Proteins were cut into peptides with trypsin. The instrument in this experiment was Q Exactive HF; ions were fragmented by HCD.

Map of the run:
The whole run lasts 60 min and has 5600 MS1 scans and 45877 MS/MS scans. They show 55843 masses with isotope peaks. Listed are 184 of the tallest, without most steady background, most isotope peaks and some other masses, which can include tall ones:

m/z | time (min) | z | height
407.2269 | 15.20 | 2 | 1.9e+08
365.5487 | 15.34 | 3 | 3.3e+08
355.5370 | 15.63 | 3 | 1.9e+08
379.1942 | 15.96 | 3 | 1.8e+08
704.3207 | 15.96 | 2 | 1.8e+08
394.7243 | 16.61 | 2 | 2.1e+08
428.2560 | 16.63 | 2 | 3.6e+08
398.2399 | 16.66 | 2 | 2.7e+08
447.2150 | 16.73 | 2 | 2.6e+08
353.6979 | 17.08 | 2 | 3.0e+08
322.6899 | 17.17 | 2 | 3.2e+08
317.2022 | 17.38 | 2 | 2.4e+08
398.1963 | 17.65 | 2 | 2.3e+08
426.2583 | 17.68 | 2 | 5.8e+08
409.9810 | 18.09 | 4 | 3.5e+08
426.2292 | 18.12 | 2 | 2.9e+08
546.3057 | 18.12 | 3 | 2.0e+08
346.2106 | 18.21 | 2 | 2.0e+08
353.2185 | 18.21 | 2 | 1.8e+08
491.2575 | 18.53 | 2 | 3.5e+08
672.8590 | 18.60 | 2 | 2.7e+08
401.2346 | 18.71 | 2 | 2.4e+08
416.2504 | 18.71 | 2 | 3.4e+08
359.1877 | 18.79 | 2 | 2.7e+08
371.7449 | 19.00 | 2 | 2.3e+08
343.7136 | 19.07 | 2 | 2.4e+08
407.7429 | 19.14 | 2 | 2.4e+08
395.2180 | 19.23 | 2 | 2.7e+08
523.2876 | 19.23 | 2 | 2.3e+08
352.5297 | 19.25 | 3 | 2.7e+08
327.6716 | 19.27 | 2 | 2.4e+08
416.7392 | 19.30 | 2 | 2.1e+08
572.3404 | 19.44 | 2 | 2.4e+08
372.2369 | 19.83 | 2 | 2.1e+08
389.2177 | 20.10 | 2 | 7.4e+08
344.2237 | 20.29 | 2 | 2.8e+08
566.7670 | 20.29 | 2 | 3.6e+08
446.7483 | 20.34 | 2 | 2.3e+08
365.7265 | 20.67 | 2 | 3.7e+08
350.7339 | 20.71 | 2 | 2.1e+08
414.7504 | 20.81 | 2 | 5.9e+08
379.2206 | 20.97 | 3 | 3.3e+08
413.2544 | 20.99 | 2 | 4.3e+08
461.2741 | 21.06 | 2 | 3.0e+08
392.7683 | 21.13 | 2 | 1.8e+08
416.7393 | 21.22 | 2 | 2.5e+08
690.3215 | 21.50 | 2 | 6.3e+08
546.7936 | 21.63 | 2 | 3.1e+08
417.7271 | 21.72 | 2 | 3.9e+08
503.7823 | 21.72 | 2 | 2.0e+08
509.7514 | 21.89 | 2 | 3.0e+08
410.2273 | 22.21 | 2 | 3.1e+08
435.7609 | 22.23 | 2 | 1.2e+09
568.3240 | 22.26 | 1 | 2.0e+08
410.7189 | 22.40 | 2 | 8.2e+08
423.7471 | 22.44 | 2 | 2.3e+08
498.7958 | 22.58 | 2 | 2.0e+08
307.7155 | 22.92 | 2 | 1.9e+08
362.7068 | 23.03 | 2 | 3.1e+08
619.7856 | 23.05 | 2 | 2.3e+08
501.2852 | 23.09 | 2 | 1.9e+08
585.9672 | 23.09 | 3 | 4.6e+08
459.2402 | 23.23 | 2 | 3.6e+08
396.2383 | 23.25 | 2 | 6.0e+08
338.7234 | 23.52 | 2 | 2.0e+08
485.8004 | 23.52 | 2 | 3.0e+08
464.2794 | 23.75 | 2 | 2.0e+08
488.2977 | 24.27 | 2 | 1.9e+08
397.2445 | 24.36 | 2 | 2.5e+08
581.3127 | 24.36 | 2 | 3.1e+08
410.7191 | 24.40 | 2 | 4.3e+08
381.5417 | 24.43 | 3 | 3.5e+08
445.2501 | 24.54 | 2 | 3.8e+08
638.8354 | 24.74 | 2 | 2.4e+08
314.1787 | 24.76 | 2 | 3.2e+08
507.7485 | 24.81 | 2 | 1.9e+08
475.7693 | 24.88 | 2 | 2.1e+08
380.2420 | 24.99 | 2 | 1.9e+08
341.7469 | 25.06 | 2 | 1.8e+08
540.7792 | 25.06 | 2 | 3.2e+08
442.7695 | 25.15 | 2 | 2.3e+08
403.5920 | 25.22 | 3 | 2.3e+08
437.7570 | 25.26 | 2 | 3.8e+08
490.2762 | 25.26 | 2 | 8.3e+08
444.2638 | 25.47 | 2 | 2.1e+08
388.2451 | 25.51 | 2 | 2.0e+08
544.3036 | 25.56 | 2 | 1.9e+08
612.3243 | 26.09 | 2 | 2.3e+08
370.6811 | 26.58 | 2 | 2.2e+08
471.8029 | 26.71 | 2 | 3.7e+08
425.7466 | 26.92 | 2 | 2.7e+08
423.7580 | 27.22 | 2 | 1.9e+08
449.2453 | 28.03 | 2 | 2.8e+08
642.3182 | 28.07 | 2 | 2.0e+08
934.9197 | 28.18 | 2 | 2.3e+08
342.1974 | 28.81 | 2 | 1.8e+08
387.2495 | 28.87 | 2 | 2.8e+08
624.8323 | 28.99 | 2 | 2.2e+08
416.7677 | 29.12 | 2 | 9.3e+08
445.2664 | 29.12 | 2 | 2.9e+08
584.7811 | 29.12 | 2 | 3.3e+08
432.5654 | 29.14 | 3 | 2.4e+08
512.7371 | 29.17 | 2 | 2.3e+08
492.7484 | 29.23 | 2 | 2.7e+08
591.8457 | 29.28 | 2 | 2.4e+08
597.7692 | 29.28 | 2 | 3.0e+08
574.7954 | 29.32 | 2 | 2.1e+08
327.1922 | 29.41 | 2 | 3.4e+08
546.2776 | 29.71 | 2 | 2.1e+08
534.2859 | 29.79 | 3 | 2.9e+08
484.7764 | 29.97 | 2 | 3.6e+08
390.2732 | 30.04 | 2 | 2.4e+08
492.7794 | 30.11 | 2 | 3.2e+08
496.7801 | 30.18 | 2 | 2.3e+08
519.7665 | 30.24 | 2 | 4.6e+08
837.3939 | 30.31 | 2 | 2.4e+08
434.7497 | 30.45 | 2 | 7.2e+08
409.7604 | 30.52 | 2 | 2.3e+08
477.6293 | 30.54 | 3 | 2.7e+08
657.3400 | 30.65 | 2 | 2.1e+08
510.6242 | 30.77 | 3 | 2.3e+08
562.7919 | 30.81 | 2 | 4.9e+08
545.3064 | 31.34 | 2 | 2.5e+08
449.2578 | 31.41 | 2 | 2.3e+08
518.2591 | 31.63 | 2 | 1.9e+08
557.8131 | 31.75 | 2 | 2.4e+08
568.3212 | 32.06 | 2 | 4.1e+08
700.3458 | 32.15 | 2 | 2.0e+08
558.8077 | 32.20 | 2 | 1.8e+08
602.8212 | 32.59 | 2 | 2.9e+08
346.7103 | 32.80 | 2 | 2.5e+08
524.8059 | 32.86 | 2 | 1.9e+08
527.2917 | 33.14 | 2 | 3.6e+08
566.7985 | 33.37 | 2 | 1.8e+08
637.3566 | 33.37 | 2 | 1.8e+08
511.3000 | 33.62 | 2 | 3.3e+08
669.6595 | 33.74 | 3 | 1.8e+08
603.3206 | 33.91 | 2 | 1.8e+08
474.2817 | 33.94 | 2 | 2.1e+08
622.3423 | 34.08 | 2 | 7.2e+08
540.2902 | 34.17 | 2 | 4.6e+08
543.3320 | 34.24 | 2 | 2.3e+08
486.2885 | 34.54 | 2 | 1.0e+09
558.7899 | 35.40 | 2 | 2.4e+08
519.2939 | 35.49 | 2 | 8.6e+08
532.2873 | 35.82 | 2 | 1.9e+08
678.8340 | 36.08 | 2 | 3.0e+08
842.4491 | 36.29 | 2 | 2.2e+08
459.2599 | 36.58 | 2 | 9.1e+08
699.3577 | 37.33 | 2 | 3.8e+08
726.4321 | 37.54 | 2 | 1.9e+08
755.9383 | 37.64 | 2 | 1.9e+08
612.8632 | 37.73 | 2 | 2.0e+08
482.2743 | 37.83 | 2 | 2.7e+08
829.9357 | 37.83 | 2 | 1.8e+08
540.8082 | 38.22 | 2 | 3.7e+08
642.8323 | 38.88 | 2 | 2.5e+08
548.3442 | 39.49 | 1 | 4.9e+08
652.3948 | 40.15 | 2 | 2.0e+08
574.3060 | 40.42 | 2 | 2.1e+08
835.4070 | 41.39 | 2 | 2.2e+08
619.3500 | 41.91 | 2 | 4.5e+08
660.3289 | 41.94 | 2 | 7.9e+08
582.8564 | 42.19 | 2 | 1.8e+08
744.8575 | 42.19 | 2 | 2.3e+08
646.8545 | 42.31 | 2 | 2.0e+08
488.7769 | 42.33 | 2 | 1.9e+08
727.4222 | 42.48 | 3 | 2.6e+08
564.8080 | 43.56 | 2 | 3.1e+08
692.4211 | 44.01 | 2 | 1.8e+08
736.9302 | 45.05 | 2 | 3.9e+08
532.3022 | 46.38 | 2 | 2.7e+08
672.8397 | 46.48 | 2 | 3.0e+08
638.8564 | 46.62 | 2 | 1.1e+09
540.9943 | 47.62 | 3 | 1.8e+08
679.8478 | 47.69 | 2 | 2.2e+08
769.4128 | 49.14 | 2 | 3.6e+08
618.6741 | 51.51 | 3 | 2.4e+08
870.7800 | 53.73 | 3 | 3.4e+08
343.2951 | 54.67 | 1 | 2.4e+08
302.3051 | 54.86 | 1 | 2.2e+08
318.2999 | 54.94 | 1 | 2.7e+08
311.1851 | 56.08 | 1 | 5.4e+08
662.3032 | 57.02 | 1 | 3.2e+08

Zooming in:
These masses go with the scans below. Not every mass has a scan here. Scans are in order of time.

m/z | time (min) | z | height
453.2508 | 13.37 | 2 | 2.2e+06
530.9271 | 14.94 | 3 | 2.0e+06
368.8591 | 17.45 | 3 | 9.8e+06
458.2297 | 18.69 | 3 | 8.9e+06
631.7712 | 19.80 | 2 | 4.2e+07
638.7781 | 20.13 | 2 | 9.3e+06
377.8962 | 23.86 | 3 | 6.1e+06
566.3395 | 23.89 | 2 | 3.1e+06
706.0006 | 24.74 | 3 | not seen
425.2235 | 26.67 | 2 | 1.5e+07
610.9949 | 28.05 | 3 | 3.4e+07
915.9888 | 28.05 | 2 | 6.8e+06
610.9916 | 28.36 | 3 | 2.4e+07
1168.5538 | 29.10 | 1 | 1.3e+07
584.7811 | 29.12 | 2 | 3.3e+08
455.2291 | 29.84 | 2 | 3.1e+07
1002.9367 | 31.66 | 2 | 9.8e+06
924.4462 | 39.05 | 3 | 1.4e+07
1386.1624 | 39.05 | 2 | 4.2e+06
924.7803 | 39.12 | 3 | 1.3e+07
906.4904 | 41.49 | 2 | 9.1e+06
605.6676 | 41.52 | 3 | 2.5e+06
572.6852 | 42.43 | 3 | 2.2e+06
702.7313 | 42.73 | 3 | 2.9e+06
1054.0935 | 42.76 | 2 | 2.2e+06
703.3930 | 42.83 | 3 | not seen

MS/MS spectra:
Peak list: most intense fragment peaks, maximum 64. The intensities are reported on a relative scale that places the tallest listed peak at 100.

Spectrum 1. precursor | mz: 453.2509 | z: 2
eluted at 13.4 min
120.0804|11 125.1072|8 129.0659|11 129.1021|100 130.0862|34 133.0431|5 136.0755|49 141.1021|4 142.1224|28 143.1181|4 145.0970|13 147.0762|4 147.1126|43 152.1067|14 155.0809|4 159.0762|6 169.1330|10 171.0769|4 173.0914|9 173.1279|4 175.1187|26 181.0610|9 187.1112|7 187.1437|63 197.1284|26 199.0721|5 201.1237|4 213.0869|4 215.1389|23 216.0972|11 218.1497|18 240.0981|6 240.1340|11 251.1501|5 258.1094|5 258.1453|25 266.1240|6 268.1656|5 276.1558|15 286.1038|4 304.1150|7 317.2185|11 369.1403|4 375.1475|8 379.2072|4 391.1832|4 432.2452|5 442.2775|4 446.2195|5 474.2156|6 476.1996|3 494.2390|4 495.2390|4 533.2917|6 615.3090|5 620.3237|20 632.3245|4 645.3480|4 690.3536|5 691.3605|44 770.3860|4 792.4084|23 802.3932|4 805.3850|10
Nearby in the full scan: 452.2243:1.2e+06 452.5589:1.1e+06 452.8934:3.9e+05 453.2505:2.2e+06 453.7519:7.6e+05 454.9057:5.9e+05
Potential peptides:
#1 LTASKEEK (0.95)
Fragment annotation:
y1-18	129.10
y1-17	130.09
y1	147.11
a2	187.14
b2-18	197.13
b2	215.14
y2-18	258.15
b3-18	268.17
y2	276.16
internal SKEE	474.22
y4	533.29
y5	620.32
y6	691.36
y7	792.41

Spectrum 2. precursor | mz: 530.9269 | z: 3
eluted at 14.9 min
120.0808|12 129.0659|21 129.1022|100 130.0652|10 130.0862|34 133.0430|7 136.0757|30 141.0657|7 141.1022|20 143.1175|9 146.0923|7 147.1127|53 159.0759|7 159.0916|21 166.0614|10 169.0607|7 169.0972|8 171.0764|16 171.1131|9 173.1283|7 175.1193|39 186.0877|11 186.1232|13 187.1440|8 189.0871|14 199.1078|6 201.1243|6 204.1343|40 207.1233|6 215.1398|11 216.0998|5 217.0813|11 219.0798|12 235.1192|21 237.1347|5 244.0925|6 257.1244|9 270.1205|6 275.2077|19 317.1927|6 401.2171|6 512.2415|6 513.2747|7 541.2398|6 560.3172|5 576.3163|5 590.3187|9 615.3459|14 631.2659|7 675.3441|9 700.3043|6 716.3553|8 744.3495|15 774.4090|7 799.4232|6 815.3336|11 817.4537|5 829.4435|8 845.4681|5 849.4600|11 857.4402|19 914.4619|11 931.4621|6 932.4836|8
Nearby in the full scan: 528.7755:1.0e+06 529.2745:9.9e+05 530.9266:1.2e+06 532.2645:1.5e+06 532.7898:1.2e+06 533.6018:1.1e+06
Potential peptides:
#1 AGQWSENNKWDKK (0.99)
Fragment annotation:
b2	129.07
y1-18	129.10
y1-17	130.09
y1	147.11
Imm-W	159.09
b3	257.12
y2	275.21
y6-17^2	401.22
y4	576.32

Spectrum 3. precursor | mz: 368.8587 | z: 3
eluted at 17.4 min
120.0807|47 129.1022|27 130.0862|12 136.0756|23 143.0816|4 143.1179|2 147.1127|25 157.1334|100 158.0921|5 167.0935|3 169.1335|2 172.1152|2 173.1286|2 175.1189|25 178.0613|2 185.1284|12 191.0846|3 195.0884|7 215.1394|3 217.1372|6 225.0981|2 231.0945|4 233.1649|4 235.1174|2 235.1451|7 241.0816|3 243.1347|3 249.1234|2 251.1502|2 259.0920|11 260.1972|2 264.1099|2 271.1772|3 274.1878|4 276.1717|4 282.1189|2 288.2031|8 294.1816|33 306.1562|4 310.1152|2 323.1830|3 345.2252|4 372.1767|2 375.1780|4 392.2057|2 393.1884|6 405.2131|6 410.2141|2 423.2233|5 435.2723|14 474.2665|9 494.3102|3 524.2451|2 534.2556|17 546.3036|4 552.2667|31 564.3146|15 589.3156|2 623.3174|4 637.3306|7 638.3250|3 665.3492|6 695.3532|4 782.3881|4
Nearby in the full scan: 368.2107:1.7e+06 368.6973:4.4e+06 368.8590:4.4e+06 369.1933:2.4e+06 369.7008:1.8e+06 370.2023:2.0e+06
Potential peptides:
#1 KGHSMEFLR (0.99)
Fragment annotation:
Imm-F	120.08
y1-17	158.09
y1	175.12
internal GHS-18	264.11
y2-17	271.18
internal GHS	282.12
y2	288.20
b3-17	306.16
b3	323.18
b4-18	392.21
b4-17	393.19
b4	410.21
y3	435.27
y4-18	546.30
y4	564.31
y5	695.35
y6	782.39

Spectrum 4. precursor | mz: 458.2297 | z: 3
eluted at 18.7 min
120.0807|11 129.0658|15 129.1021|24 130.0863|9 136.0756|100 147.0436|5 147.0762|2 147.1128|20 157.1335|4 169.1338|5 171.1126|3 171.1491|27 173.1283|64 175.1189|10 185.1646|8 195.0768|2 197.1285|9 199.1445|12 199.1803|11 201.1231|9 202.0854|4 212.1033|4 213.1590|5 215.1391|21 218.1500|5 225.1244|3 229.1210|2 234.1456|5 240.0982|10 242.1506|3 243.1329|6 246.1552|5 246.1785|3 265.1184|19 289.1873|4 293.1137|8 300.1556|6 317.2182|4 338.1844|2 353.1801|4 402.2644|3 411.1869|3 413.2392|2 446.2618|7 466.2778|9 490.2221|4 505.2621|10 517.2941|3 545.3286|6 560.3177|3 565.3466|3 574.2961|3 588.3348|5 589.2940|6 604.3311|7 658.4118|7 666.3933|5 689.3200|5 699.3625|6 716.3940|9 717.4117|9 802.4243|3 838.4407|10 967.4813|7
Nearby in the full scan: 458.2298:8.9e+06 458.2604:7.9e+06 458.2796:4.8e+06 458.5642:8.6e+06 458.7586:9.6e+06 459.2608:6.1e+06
Potential peptides:
#1 YEIEGDTVYRK (0.99)
Fragment annotation:
y1-18	129.10
y1-17	130.09
Imm-Y	136.08
y1	147.11
a2	265.12
b2	293.11
internal IEG	300.16
y3	466.28
y4	565.35
y5	666.39
y7	838.44
y8	967.48

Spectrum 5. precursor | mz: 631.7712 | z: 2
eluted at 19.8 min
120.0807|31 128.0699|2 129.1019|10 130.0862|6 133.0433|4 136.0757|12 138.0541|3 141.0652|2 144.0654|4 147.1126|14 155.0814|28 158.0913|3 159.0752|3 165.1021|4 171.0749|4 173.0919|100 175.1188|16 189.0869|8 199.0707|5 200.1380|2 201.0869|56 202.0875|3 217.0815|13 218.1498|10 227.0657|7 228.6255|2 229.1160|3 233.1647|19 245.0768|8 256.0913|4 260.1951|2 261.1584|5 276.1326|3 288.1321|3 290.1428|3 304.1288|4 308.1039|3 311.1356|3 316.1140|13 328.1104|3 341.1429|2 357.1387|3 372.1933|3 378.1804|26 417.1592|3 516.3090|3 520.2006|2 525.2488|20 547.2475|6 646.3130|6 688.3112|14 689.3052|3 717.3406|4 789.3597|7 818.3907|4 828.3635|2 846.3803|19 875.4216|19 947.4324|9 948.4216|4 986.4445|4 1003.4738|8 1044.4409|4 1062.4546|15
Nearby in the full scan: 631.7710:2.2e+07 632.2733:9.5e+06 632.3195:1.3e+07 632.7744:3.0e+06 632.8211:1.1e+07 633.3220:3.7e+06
Potential peptides:
#1 AEDTGTYFC(cam)AK (0.99)
Fragment annotation:
Imm-F	120.08
y1-18	129.10
y1-17	130.09
Imm-C(cam)	133.04
Imm-Y	136.08
internal TG-18	141.07
y1	147.11
internal TG	159.08
a2	173.09
internal DT-28	189.09
internal DT-18	199.07
y2-18	200.14
b2	201.09
internal DT	217.08
y2	218.15
internal ED-18	227.07
internal ED	245.08
internal FC(cam)	308.10
b3	316.11
y3	378.18
b4	417.16
y4	525.25
y5	688.31
y6	789.36
y7-18	828.36
y7	846.38
y8	947.43
y9-18	1044.44
y9	1062.45

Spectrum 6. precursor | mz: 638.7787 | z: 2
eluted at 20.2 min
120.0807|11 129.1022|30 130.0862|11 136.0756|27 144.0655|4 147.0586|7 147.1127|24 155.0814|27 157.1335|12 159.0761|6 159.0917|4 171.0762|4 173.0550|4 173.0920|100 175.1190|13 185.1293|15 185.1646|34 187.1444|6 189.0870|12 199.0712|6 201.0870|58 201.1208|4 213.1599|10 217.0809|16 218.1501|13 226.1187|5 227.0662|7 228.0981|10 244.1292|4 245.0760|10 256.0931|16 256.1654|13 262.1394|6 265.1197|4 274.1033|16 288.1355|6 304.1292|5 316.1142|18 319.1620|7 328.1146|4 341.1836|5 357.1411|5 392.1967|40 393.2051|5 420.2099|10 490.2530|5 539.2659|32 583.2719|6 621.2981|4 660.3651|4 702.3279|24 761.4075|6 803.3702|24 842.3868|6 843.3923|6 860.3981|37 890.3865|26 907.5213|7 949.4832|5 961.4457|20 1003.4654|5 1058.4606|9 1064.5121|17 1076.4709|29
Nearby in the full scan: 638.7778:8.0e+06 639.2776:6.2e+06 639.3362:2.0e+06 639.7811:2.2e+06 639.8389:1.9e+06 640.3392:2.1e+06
Compared with scan 5, this peptide measures about 14.01 Da heavier. Recurring here: that scan's b2, b3, y1 and y2. Moved by the same mass: scan 5's y3 to 392.20, y4 to 539.27, y5 to 702.33, y6 to 803.37, y7 to 860.40.
Potential peptides:
#1 AEDTGTYFC(pam)AK (0.90)
Fragment annotation:
Imm-F	120.08
y1-18	129.10
y1-17	130.09
Imm-Y	136.08
y1	147.11
internal TG	159.08
a2	173.09
internal DT-28	189.09
internal DT-18	199.07
b2	201.09
y2-17	201.12
internal DT	217.08
y2	218.15
internal ED-18	227.07
internal ED	245.08
internal DTG-18	256.09
internal TY	265.12
internal DTG	274.10
b3	316.11
y3	392.20
y4	539.27
y5	702.33
y6	803.37
y7-18	842.39
y7	860.40
y8	961.45
y9-18	1058.46
y9	1076.47

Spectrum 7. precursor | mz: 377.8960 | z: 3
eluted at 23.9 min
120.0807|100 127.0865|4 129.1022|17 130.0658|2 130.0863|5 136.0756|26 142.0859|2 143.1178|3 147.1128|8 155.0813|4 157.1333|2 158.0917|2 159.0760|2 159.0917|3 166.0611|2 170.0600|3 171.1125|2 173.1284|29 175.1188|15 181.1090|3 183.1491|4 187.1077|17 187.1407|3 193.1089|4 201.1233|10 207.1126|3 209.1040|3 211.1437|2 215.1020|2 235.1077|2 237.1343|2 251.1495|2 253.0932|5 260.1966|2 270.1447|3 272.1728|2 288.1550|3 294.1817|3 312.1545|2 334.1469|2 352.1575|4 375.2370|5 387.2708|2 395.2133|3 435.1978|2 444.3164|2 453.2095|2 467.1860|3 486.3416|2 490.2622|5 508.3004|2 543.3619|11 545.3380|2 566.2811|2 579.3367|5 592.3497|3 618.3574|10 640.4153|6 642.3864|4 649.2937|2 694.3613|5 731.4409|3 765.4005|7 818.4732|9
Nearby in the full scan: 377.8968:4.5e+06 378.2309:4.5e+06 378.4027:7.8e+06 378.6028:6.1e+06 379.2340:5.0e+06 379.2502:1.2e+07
Potential peptides:
#1 ISLSIKDTVR (0.99)
Fragment annotation:
y1-17	158.09
a2	173.13
y1	175.12
b2	201.12
internal SLS-18	270.14
internal SLS	288.16
y3	375.24
y4	490.26
y5	618.36
y6	731.44
y7	818.47

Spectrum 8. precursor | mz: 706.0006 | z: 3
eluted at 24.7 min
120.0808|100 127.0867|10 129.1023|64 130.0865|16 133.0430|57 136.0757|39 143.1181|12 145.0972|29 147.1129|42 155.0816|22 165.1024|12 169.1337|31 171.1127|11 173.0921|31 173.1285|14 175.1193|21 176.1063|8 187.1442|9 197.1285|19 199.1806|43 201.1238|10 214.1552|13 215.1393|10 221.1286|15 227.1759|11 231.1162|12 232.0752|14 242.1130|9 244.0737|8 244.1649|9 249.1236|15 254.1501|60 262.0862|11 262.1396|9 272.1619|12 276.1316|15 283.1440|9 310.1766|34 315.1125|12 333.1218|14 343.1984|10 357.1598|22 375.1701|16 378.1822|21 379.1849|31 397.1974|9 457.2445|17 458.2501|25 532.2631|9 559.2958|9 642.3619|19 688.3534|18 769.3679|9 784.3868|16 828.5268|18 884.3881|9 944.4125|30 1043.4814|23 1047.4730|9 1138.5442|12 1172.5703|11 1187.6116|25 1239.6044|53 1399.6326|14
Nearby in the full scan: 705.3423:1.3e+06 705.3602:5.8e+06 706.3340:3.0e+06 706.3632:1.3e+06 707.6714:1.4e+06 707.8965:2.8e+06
Potential peptides:
#1 ATVAC(cam)TLC(cam)PVVC(cam)GSSYKDK (0.99)
Fragment annotation:
y1-18	129.10
y1-17	130.09
Imm-C(cam)	133.04
Imm-Y	136.08
a2	145.10
y1	147.11
b2-18	155.08
b2	173.09
a3	244.16
b3-18	254.15
y2	262.14
b3	272.16
internal AC(cam)T-18	315.11
internal AC(cam)T	333.12
b4	343.20
internal C(cam)PV	357.16
internal C(cam)TL	375.17
y7	784.39
y8	944.41
y9	1043.48
b11	1172.57
y11	1239.60
y12	1399.63

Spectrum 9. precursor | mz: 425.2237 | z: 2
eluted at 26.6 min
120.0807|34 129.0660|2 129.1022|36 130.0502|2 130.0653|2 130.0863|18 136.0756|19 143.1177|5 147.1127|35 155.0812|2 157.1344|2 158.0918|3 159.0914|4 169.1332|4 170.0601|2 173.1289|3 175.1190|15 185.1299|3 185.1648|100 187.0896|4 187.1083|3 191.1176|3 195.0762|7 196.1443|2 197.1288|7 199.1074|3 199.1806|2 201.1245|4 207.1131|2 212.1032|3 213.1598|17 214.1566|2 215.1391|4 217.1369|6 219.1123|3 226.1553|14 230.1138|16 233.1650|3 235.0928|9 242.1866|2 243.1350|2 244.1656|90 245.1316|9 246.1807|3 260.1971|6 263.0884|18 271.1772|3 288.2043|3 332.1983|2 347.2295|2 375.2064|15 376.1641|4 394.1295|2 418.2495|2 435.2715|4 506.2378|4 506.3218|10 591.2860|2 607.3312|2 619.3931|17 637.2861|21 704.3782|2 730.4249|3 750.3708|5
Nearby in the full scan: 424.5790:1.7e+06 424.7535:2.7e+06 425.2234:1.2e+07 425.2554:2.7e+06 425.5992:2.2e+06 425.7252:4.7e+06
Potential peptides:
#1 VIMMMPK (0.99)
Fragment annotation:
y1-18	129.10
y1-17	130.09
y1	147.11
a2	185.16
b2	213.16
internal IM-28	217.14
y2-18	226.16
internal MM-28	235.09
y2	244.17
internal IM	245.13
internal MM	263.09
y3	375.21
internal MMM	394.13
y5	637.29
y6	750.37

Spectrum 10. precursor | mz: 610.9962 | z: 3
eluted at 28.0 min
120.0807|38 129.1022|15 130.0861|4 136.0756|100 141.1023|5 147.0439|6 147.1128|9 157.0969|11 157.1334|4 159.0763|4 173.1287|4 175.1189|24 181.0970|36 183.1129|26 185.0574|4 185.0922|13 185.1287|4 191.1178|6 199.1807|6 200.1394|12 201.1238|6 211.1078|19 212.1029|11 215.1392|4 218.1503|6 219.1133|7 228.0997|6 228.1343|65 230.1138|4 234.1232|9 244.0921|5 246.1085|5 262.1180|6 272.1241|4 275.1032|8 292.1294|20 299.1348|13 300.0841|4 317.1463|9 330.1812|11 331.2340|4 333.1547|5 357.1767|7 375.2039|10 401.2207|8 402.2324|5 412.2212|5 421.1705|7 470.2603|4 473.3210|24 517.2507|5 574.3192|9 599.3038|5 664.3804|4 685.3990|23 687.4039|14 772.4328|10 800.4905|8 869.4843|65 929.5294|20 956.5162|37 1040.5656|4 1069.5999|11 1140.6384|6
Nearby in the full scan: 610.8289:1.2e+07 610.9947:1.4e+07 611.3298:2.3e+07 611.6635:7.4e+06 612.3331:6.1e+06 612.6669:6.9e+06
Potential peptides:
#1 LNFASGTALSPSPDGLKR (0.99)
Fragment annotation:
Imm-F	120.08
internal SP-28	157.10
internal AL-28	157.13
internal AS	159.08
internal LS-28	173.13
y1	175.12
internal LS-18	183.11
internal SP	185.09
internal AL	185.13
internal FA-28	191.12
a2	200.14
internal LS	201.12
b2-17	211.11
internal GTA-18	212.10
internal FA	219.11
internal SGT-18	228.10
b2	228.13
internal GTA	230.11
internal NF-28	234.12
internal SGT	246.11
internal NF	262.12
internal SPS	272.12
internal ASGT	317.15
internal NFA	333.15
b3	375.20
y4	473.32
y6	685.40
y7	772.43
y8	869.48
y9	956.52
y10	1069.60
y11	1140.64

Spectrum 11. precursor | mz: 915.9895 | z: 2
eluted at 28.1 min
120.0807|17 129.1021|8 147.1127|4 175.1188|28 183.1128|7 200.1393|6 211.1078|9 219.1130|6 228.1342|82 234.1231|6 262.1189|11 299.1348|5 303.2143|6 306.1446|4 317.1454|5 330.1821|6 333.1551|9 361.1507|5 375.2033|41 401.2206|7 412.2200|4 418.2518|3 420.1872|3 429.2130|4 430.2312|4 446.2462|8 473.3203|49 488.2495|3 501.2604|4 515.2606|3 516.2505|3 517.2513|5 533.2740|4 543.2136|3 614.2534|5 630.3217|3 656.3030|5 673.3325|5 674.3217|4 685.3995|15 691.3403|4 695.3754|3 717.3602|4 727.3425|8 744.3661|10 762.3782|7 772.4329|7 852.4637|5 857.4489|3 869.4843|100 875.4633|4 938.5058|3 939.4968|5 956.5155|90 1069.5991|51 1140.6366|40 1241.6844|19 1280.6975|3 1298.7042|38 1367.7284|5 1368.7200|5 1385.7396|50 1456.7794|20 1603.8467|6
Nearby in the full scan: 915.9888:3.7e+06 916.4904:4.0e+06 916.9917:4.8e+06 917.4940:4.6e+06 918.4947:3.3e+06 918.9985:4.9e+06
Same neutral mass as scan 10, in a different charge state and at about the same time. The peaks in common include that scan's y1, y4, y6, y7, y8, y9, y10 and y11.
Potential peptides:
#1 LNFASGTALSPSPDGLKR (0.99)
Fragment annotation:
Imm-F	120.08
y1	175.12
a2	200.14
b2-17	211.11
internal FA	219.11
b2	228.13
internal NF-28	234.12
internal NF	262.12
y2	303.21
internal FAS	306.14
internal ASGT	317.15
internal NFA	333.16
b3	375.20
internal NFAS	420.19
b4-17	429.21
y4	473.32
b5-18	515.26
b5-17	516.25
b5	533.27
b7-18	673.33
y6	685.40
b7	691.34
b8-18	744.37
b8	762.38
y7	772.43
y8-17	852.46
b9-18	857.45
y8	869.48
b9	875.46
y9-18	938.51
y9-17	939.50
y9	956.52
y10	1069.60
y11	1140.64
y12	1241.68
y13-18	1280.70
y13	1298.70
y14-18	1367.73
y14-17	1368.72
y14	1385.74
y15	1456.78
y16	1603.85

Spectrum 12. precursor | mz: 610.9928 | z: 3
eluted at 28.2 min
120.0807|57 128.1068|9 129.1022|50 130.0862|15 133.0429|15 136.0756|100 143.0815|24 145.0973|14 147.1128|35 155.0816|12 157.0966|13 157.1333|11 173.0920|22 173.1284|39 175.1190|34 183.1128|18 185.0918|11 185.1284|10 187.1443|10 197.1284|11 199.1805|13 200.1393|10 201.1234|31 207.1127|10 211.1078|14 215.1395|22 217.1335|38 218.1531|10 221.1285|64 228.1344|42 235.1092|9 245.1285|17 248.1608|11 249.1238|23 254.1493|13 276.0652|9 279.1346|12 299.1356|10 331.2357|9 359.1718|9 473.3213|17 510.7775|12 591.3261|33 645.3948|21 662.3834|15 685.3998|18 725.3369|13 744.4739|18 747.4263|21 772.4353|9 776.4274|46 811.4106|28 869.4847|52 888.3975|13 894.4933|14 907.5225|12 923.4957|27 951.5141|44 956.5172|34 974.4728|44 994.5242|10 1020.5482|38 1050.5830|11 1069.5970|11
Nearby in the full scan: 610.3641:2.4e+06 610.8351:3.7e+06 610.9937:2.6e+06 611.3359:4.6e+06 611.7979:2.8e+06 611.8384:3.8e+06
Same neutral mass as scan 11, at another charge and at about the same time. Recurring here: scan 11's b2, y1, y4, y6, y7, y8, y9 and y10.
Potential peptides:
#1 LNFASGTALSPSPDGLKR (0.90)
Fragment annotation:
Imm-F	120.08
y1	175.12
a2	200.14
b2-17	211.11
b2	228.13
y4	473.32
y6	685.40
y7	772.44
y8	869.48
y9	956.52
y10	1069.60

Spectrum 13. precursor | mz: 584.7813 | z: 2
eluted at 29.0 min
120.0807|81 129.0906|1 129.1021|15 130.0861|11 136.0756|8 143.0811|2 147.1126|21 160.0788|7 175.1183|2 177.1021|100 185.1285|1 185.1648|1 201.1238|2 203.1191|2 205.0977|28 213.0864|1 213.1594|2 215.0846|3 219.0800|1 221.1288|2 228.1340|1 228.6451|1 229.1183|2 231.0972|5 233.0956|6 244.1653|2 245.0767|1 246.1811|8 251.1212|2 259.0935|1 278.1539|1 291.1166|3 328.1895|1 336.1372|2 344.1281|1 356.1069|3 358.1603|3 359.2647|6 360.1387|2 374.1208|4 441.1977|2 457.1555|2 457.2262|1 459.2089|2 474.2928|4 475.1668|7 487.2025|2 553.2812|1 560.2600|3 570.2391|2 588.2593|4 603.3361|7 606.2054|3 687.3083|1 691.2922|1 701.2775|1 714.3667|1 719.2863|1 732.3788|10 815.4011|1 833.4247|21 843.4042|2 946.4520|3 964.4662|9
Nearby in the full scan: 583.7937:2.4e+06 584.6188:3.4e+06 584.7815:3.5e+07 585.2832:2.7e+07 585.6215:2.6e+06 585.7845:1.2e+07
Potential peptides:
#1 GFMTEEDLVK (0.99)
Fragment annotation:
Imm-F	120.08
y1-18	129.10
y1-17	130.09
y1	147.11
a2	177.10
internal LV-28	185.16
internal DL-28	201.12
b2	205.10
internal TE-18	213.09
internal LV	213.16
internal MT-18	215.08
internal DL	229.12
internal TE	231.10
internal MT	233.10
internal ED	245.08
y2	246.18
internal EE	259.09
internal DLV	328.19
b3	336.14
internal EED-18	356.11
internal EDL	358.16
y3	359.26
internal TEE	360.14
internal EED	374.12
internal EDLV	457.23
y4	474.29
internal TEED	475.17
internal EEDL	487.20
y5	603.34
y6-18	714.37
y6	732.38
y7	833.42
y8-18	946.45
y8	964.47

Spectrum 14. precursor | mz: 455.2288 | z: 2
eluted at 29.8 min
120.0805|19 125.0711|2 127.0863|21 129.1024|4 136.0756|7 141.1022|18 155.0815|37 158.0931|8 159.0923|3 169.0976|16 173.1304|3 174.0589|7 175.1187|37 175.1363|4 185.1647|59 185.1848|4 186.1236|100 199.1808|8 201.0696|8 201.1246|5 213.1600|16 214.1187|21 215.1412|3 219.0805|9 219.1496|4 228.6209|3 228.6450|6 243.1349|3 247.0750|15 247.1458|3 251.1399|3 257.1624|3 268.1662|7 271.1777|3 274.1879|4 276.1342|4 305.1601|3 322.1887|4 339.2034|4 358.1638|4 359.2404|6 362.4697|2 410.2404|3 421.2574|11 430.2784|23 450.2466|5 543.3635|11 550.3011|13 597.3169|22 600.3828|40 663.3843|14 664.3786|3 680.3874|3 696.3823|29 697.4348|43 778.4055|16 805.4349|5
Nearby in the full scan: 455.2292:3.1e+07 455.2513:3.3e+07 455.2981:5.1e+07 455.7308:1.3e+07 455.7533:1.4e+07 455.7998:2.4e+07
Potential peptides:
#1 MDIEFVR (0.99)
Fragment annotation:
Imm-F	120.08
y1-17	158.09
y1	175.12
a2	219.08
b2	247.08
y2-17	257.16
y2	274.19
internal DIE	358.16
y3	421.26
y4	550.30
y5	663.38
y6	778.41

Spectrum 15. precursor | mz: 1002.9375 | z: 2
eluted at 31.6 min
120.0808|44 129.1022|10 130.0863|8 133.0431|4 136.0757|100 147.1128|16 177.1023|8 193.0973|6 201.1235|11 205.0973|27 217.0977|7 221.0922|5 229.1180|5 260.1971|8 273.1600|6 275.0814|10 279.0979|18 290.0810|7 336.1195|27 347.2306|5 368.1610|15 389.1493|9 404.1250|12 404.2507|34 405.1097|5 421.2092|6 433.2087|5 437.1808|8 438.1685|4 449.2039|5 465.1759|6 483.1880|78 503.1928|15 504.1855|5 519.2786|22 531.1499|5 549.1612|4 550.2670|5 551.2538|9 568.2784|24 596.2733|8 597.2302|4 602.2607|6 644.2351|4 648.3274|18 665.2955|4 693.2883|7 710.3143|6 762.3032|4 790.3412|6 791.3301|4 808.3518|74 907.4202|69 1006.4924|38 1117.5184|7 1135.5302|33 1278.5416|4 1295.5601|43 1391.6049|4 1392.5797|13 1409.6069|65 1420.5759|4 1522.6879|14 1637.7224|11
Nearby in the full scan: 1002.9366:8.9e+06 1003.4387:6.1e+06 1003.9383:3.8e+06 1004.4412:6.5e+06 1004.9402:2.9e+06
Potential peptides:
#1 FGYDINC(cam)EVVC(cam)EDGSIK (0.99)
Fragment annotation:
Imm-F	120.08
y1-18	129.10
y1-17	130.09
Imm-C(cam)	133.04
Imm-Y	136.08
y1	147.11
a2	177.10
internal GY-28	193.10
internal SI	201.12
b2	205.10
internal GY	221.09
internal DI	229.12
y2	260.20
internal NC(cam)	275.08
internal YD	279.10
internal C(cam)E	290.08
internal GYD	336.12
y3	347.23
b3	368.16
internal C(cam)EV	389.15
internal NC(cam)E	404.13
y4	404.25
internal C(cam)ED	405.11
internal GYDI	449.20
b4-18	465.18
b4	483.19
internal DINC(cam)	503.19
y5	519.28
a5	568.28
b5	596.27
y6	648.33
b6-17	693.29
b6	710.31
y7-18	790.34
y7-17	791.33
y7	808.35
y8	907.42
y9	1006.49
y10-18	1117.52
y10	1135.53
y11-17	1278.54
y11	1295.56
y12-18	1391.60
y12-17	1392.58
y12	1409.61
y13	1522.69
y14	1637.72

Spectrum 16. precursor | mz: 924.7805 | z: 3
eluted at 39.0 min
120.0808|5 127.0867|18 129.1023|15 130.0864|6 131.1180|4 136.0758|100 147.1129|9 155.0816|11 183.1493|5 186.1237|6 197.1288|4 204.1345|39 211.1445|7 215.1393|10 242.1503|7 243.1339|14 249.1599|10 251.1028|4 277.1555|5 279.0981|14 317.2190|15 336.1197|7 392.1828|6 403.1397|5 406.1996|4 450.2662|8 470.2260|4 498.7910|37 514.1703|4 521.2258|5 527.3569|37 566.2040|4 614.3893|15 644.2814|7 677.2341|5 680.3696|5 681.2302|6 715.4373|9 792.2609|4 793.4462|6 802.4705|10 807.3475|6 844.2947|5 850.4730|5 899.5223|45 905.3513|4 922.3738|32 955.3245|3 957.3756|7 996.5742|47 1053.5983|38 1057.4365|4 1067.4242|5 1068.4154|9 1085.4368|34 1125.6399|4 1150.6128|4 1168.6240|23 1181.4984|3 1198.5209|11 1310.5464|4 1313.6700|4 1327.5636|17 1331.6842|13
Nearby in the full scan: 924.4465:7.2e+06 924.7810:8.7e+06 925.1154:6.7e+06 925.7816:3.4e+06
Potential peptides:
#1 LQGGC(cam)QYDYIEIYDGPPSTSPLLGK selected as M+1 (0.99)
Fragment annotation:
internal GP-28	127.09
y1-18	129.10
y1-17	130.09
Imm-Y	136.08
y1	147.11
internal GP	155.08
internal PL-28	183.15
y2-18	186.12
y2	204.13
internal PL	211.14
internal IE-28	215.14
b2	242.15
internal IE	243.13
internal YI-28	249.16
internal YD-28	251.10
internal YI	277.16
internal YD	279.10
y3	317.22
internal YDG	336.12
internal DYI	392.18
internal QGGC(cam)	403.14
internal YIE	406.20
y9^2	450.27
internal PPSTS	470.23
y10^2	498.79
internal DYIE	521.23
y5	527.36
y6	614.39
b6	644.28
y7	715.44
y8	802.47
b7	807.35
y9	899.52
b8-17	905.35
b8	922.37
y10	996.57
y11	1053.60
a9	1057.44
b9-18	1067.42
b9-17	1068.42
b9	1085.44
y12-18	1150.61
y12	1168.62
b10-17	1181.50
b10	1198.52
b11-17	1310.55
y13-18	1313.67
b11	1327.56
y13	1331.68

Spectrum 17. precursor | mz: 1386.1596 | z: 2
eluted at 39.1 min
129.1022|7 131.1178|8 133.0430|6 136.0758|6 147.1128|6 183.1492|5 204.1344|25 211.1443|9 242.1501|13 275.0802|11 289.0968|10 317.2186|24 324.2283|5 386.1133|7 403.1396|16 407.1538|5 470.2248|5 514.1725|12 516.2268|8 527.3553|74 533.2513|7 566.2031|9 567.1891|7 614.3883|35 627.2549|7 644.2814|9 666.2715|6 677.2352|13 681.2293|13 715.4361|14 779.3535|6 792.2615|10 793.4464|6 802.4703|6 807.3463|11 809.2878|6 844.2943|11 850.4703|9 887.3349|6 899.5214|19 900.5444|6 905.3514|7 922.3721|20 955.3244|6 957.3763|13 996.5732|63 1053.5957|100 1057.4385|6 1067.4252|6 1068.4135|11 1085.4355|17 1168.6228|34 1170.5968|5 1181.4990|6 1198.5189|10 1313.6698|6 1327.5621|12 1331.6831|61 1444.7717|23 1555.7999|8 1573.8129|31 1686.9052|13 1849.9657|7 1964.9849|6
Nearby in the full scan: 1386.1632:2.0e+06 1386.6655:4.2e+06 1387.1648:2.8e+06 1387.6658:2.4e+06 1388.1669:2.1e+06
Potential peptides:
#1 LQGGC(cam)QYDYIEIYDGPPSTSPLLGK (0.99)
Fragment annotation:
y1-18	129.10
Imm-C(cam)	133.04
Imm-Y	136.08
y1	147.11
internal PL-28	183.15
y2	204.13
internal PL	211.14
b2	242.15
internal GGC(cam)	275.08
internal C(cam)Q	289.10
y3	317.22
internal PLL	324.23
internal QGGC(cam)	403.14
internal QYD	407.15
internal PPSTS	470.22
b5	516.23
y5	527.36
internal C(cam)QYD	567.19
y6	614.39
b6-17	627.25
b6	644.28
y7	715.44
a7	779.35
y8	802.47
b7	807.35
y9	899.52
b8-17	905.35
b8	922.37
y10	996.57
y11	1053.60
a9	1057.44
b9-18	1067.43
b9-17	1068.41
b9	1085.44
y12	1168.62
b10-17	1181.50
b10	1198.52
y13-18	1313.67
b11	1327.56
y13	1331.68
y14	1444.77
y15-18	1555.80
y15	1573.81
y16	1686.91
y17	1849.97
y18	1964.98

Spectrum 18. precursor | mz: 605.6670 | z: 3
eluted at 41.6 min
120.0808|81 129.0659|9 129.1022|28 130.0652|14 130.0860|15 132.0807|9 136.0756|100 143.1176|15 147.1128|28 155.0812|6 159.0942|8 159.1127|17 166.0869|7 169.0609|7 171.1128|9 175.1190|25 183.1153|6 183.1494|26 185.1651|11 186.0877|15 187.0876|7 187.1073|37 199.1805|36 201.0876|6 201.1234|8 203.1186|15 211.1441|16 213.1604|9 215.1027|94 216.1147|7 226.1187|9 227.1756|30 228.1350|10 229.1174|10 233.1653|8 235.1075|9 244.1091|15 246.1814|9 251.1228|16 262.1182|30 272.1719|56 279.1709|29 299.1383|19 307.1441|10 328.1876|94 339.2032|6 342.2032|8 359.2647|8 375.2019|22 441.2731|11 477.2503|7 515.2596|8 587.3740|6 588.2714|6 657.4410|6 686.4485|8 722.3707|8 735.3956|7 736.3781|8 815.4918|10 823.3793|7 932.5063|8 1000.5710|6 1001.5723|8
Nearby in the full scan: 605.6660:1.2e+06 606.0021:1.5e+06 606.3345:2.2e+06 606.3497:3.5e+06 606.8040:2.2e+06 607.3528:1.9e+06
Potential peptides:
#1 NPSDVLSVGQEVEVLVK selected as M+3 (0.90)
Fragment annotation:
y1-18	129.10
y1-17	130.09
y1	147.11
y2	246.18
b3	299.14
y3	359.26
y5	587.37
y6	686.45
y7	815.49
y9	1000.57
y9 iso1	1001.57

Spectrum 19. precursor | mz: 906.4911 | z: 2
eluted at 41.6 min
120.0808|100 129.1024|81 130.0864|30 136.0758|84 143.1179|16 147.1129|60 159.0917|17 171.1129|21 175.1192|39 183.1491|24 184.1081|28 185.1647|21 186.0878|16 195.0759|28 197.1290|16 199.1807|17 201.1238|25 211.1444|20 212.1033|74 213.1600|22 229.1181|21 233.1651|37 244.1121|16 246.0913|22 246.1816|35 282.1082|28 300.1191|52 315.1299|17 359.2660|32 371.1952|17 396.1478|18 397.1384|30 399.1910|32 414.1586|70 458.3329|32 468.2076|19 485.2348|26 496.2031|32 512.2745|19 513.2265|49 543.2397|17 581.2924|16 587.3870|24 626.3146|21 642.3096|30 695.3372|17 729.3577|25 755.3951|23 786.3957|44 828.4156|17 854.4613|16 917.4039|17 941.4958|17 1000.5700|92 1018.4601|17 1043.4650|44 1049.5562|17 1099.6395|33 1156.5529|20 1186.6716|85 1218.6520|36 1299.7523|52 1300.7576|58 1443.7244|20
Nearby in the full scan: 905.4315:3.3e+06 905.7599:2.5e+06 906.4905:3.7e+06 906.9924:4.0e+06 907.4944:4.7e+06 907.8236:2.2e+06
Potential peptides:
#1 NPSDVLSVGQEVEVLVK (0.99)
Fragment annotation:
y1-18	129.10
y1-17	130.09
y1	147.11
a2	184.11
internal VL-28	185.16
internal GQ	186.09
b2-17	195.08
internal LS	201.12
b2	212.10
internal VL	213.16
internal EV	229.12
y2	246.18
b3-17	282.11
internal PSD	300.12
internal GQE	315.13
y3	359.27
b4-18	396.15
b4-17	397.14
internal PSDV	399.19
b4	414.16
y4	458.33
a5	485.23
b5-17	496.20
internal PSDVL	512.27
b5	513.23
b6	626.31
b7-18	695.34
y9	1000.57
y10	1099.64
y11	1186.67
y12	1299.75
y12 iso1	1300.76

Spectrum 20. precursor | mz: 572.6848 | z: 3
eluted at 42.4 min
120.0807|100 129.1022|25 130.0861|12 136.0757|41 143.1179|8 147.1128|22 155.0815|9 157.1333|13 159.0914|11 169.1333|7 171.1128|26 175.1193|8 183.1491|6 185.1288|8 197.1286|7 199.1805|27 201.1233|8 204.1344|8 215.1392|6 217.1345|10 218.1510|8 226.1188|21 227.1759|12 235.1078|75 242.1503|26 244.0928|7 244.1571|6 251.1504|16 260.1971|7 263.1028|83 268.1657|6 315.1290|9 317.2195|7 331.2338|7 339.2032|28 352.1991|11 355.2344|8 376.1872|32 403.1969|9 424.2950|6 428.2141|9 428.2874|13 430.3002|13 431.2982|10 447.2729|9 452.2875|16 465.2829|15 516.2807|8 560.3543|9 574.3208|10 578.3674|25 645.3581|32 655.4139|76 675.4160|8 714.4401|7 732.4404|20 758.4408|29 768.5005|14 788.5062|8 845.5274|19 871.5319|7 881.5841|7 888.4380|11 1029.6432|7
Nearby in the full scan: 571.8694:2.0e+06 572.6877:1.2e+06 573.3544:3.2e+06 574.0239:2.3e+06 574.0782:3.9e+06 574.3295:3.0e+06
Potential peptides:
#1 LHTIIPGLIIANELAK (0.99)
Fragment annotation:
y1-18	129.10
y1-17	130.09
y1	147.11
y2-17	201.12
y2	218.15
b2	251.15
internal IPG	268.17
internal ANE	315.13
y3	331.23
b3	352.20
internal IANE	428.21
b4-18	447.27
b4	465.28
b5-18	560.35
y5	574.32
b5	578.37
y6	645.36
b6	675.42
b7-18	714.44
b7	732.44
y7	758.44
b8	845.53
y8	871.53

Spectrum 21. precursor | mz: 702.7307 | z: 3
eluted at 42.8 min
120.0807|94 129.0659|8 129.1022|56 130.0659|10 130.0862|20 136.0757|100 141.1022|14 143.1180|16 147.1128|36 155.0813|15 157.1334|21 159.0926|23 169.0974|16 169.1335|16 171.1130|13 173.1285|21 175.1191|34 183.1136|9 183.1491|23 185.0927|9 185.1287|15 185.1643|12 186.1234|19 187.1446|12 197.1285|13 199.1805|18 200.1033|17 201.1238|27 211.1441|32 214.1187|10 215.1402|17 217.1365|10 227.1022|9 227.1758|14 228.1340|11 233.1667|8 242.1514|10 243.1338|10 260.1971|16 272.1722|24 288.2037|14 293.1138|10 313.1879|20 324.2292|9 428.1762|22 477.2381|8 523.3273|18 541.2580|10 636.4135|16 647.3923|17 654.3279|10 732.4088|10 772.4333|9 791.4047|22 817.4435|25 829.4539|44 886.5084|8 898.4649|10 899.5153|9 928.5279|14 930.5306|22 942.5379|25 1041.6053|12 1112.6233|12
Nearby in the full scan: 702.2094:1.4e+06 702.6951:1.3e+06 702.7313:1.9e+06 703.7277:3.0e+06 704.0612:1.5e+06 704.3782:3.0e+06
Potential peptides:
#1 QALPLIPGSGEIINTDNLIK (0.90)
Fragment annotation:
y1-18	129.10
y1-17	130.09
y1	147.11
y3^2	187.14
b2	200.10
y2	260.20
b3	313.19
b5	523.33
b6	636.41
y7	817.44
y8	930.53

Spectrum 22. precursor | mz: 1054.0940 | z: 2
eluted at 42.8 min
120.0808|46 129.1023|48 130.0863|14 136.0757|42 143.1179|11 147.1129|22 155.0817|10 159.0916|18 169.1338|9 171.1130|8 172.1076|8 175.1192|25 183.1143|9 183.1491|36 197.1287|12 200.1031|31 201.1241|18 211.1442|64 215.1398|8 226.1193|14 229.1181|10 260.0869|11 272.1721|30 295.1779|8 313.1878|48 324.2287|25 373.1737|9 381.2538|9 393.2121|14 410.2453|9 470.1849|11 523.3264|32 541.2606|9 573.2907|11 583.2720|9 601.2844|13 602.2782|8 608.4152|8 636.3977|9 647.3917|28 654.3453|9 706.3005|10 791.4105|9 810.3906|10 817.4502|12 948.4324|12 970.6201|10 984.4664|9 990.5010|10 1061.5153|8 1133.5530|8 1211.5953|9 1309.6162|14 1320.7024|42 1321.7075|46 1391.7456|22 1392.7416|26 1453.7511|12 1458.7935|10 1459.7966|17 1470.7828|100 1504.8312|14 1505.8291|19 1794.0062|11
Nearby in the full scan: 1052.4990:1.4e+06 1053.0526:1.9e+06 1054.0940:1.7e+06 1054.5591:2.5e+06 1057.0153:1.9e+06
Potential peptides:
#1 QALPLIPGSGEIINTDNLIK selected as M+1 (0.90)
Fragment annotation:
y1-18	129.10
y1-17	130.09
y1	147.11
a2	172.11
b2	200.10
b3-18	295.18
b3	313.19
internal LPL	324.23
internal LIPG	381.25
b4-17	393.21
b4	410.25
b5	523.33
internal PGSGEI	541.26
y7	817.45
y14-17	1453.75
y14	1470.78
b15	1504.83
b15 iso1	1505.83
y17	1794.01

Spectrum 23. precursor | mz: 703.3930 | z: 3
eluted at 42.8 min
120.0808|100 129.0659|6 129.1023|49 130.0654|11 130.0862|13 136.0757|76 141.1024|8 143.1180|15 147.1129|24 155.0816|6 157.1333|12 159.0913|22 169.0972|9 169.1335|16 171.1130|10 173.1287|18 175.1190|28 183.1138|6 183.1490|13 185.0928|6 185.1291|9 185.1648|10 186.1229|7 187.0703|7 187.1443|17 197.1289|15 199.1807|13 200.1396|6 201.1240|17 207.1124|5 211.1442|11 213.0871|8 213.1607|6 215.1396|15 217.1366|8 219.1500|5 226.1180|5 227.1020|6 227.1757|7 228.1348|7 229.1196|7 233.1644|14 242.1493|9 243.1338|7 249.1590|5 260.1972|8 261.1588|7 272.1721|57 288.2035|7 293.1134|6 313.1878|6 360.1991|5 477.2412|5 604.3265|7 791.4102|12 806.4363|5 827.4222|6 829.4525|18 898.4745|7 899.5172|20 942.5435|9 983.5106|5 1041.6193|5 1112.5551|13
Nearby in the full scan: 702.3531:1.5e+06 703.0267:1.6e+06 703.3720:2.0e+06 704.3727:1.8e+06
Potential peptides: unknown

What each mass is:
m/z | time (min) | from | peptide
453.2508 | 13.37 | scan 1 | LTASKEEK
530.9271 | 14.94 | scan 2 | AGQWSENNKWDKK
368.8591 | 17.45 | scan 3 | KGHSMEFLR
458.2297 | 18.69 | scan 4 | YEIEGDTVYRK
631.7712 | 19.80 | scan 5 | AEDTGTYFC(cam)AK
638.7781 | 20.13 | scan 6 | AEDTGTYFC(pam)AK
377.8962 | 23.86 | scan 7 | ISLSIKDTVR
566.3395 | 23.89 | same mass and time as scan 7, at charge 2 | ISLSIKDTVR
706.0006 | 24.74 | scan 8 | ATVAC(cam)TLC(cam)PVVC(cam)GSSYKDK
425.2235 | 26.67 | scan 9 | VIMMMPK
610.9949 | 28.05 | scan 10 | LNFASGTALSPSPDGLKR
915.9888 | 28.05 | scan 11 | LNFASGTALSPSPDGLKR
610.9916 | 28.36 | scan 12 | LNFASGTALSPSPDGLKR
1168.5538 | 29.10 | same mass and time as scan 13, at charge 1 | GFMTEEDLVK
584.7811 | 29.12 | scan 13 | GFMTEEDLVK
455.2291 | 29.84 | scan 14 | MDIEFVR
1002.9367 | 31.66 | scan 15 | FGYDINC(cam)EVVC(cam)EDGSIK
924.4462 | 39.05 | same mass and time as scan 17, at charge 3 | LQGGC(cam)QYDYIEIYDGPPSTSPLLGK
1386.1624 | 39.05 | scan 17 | LQGGC(cam)QYDYIEIYDGPPSTSPLLGK
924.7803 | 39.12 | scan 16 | LQGGC(cam)QYDYIEIYDGPPSTSPLLGK selected as M+1
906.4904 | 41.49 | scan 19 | NPSDVLSVGQEVEVLVK
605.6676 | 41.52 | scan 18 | NPSDVLSVGQEVEVLVK selected as M+3
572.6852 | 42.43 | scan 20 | LHTIIPGLIIANELAK
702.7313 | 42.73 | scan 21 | QALPLIPGSGEIINTDNLIK
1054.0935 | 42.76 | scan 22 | QALPLIPGSGEIINTDNLIK selected as M+1
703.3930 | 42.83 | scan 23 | unassigned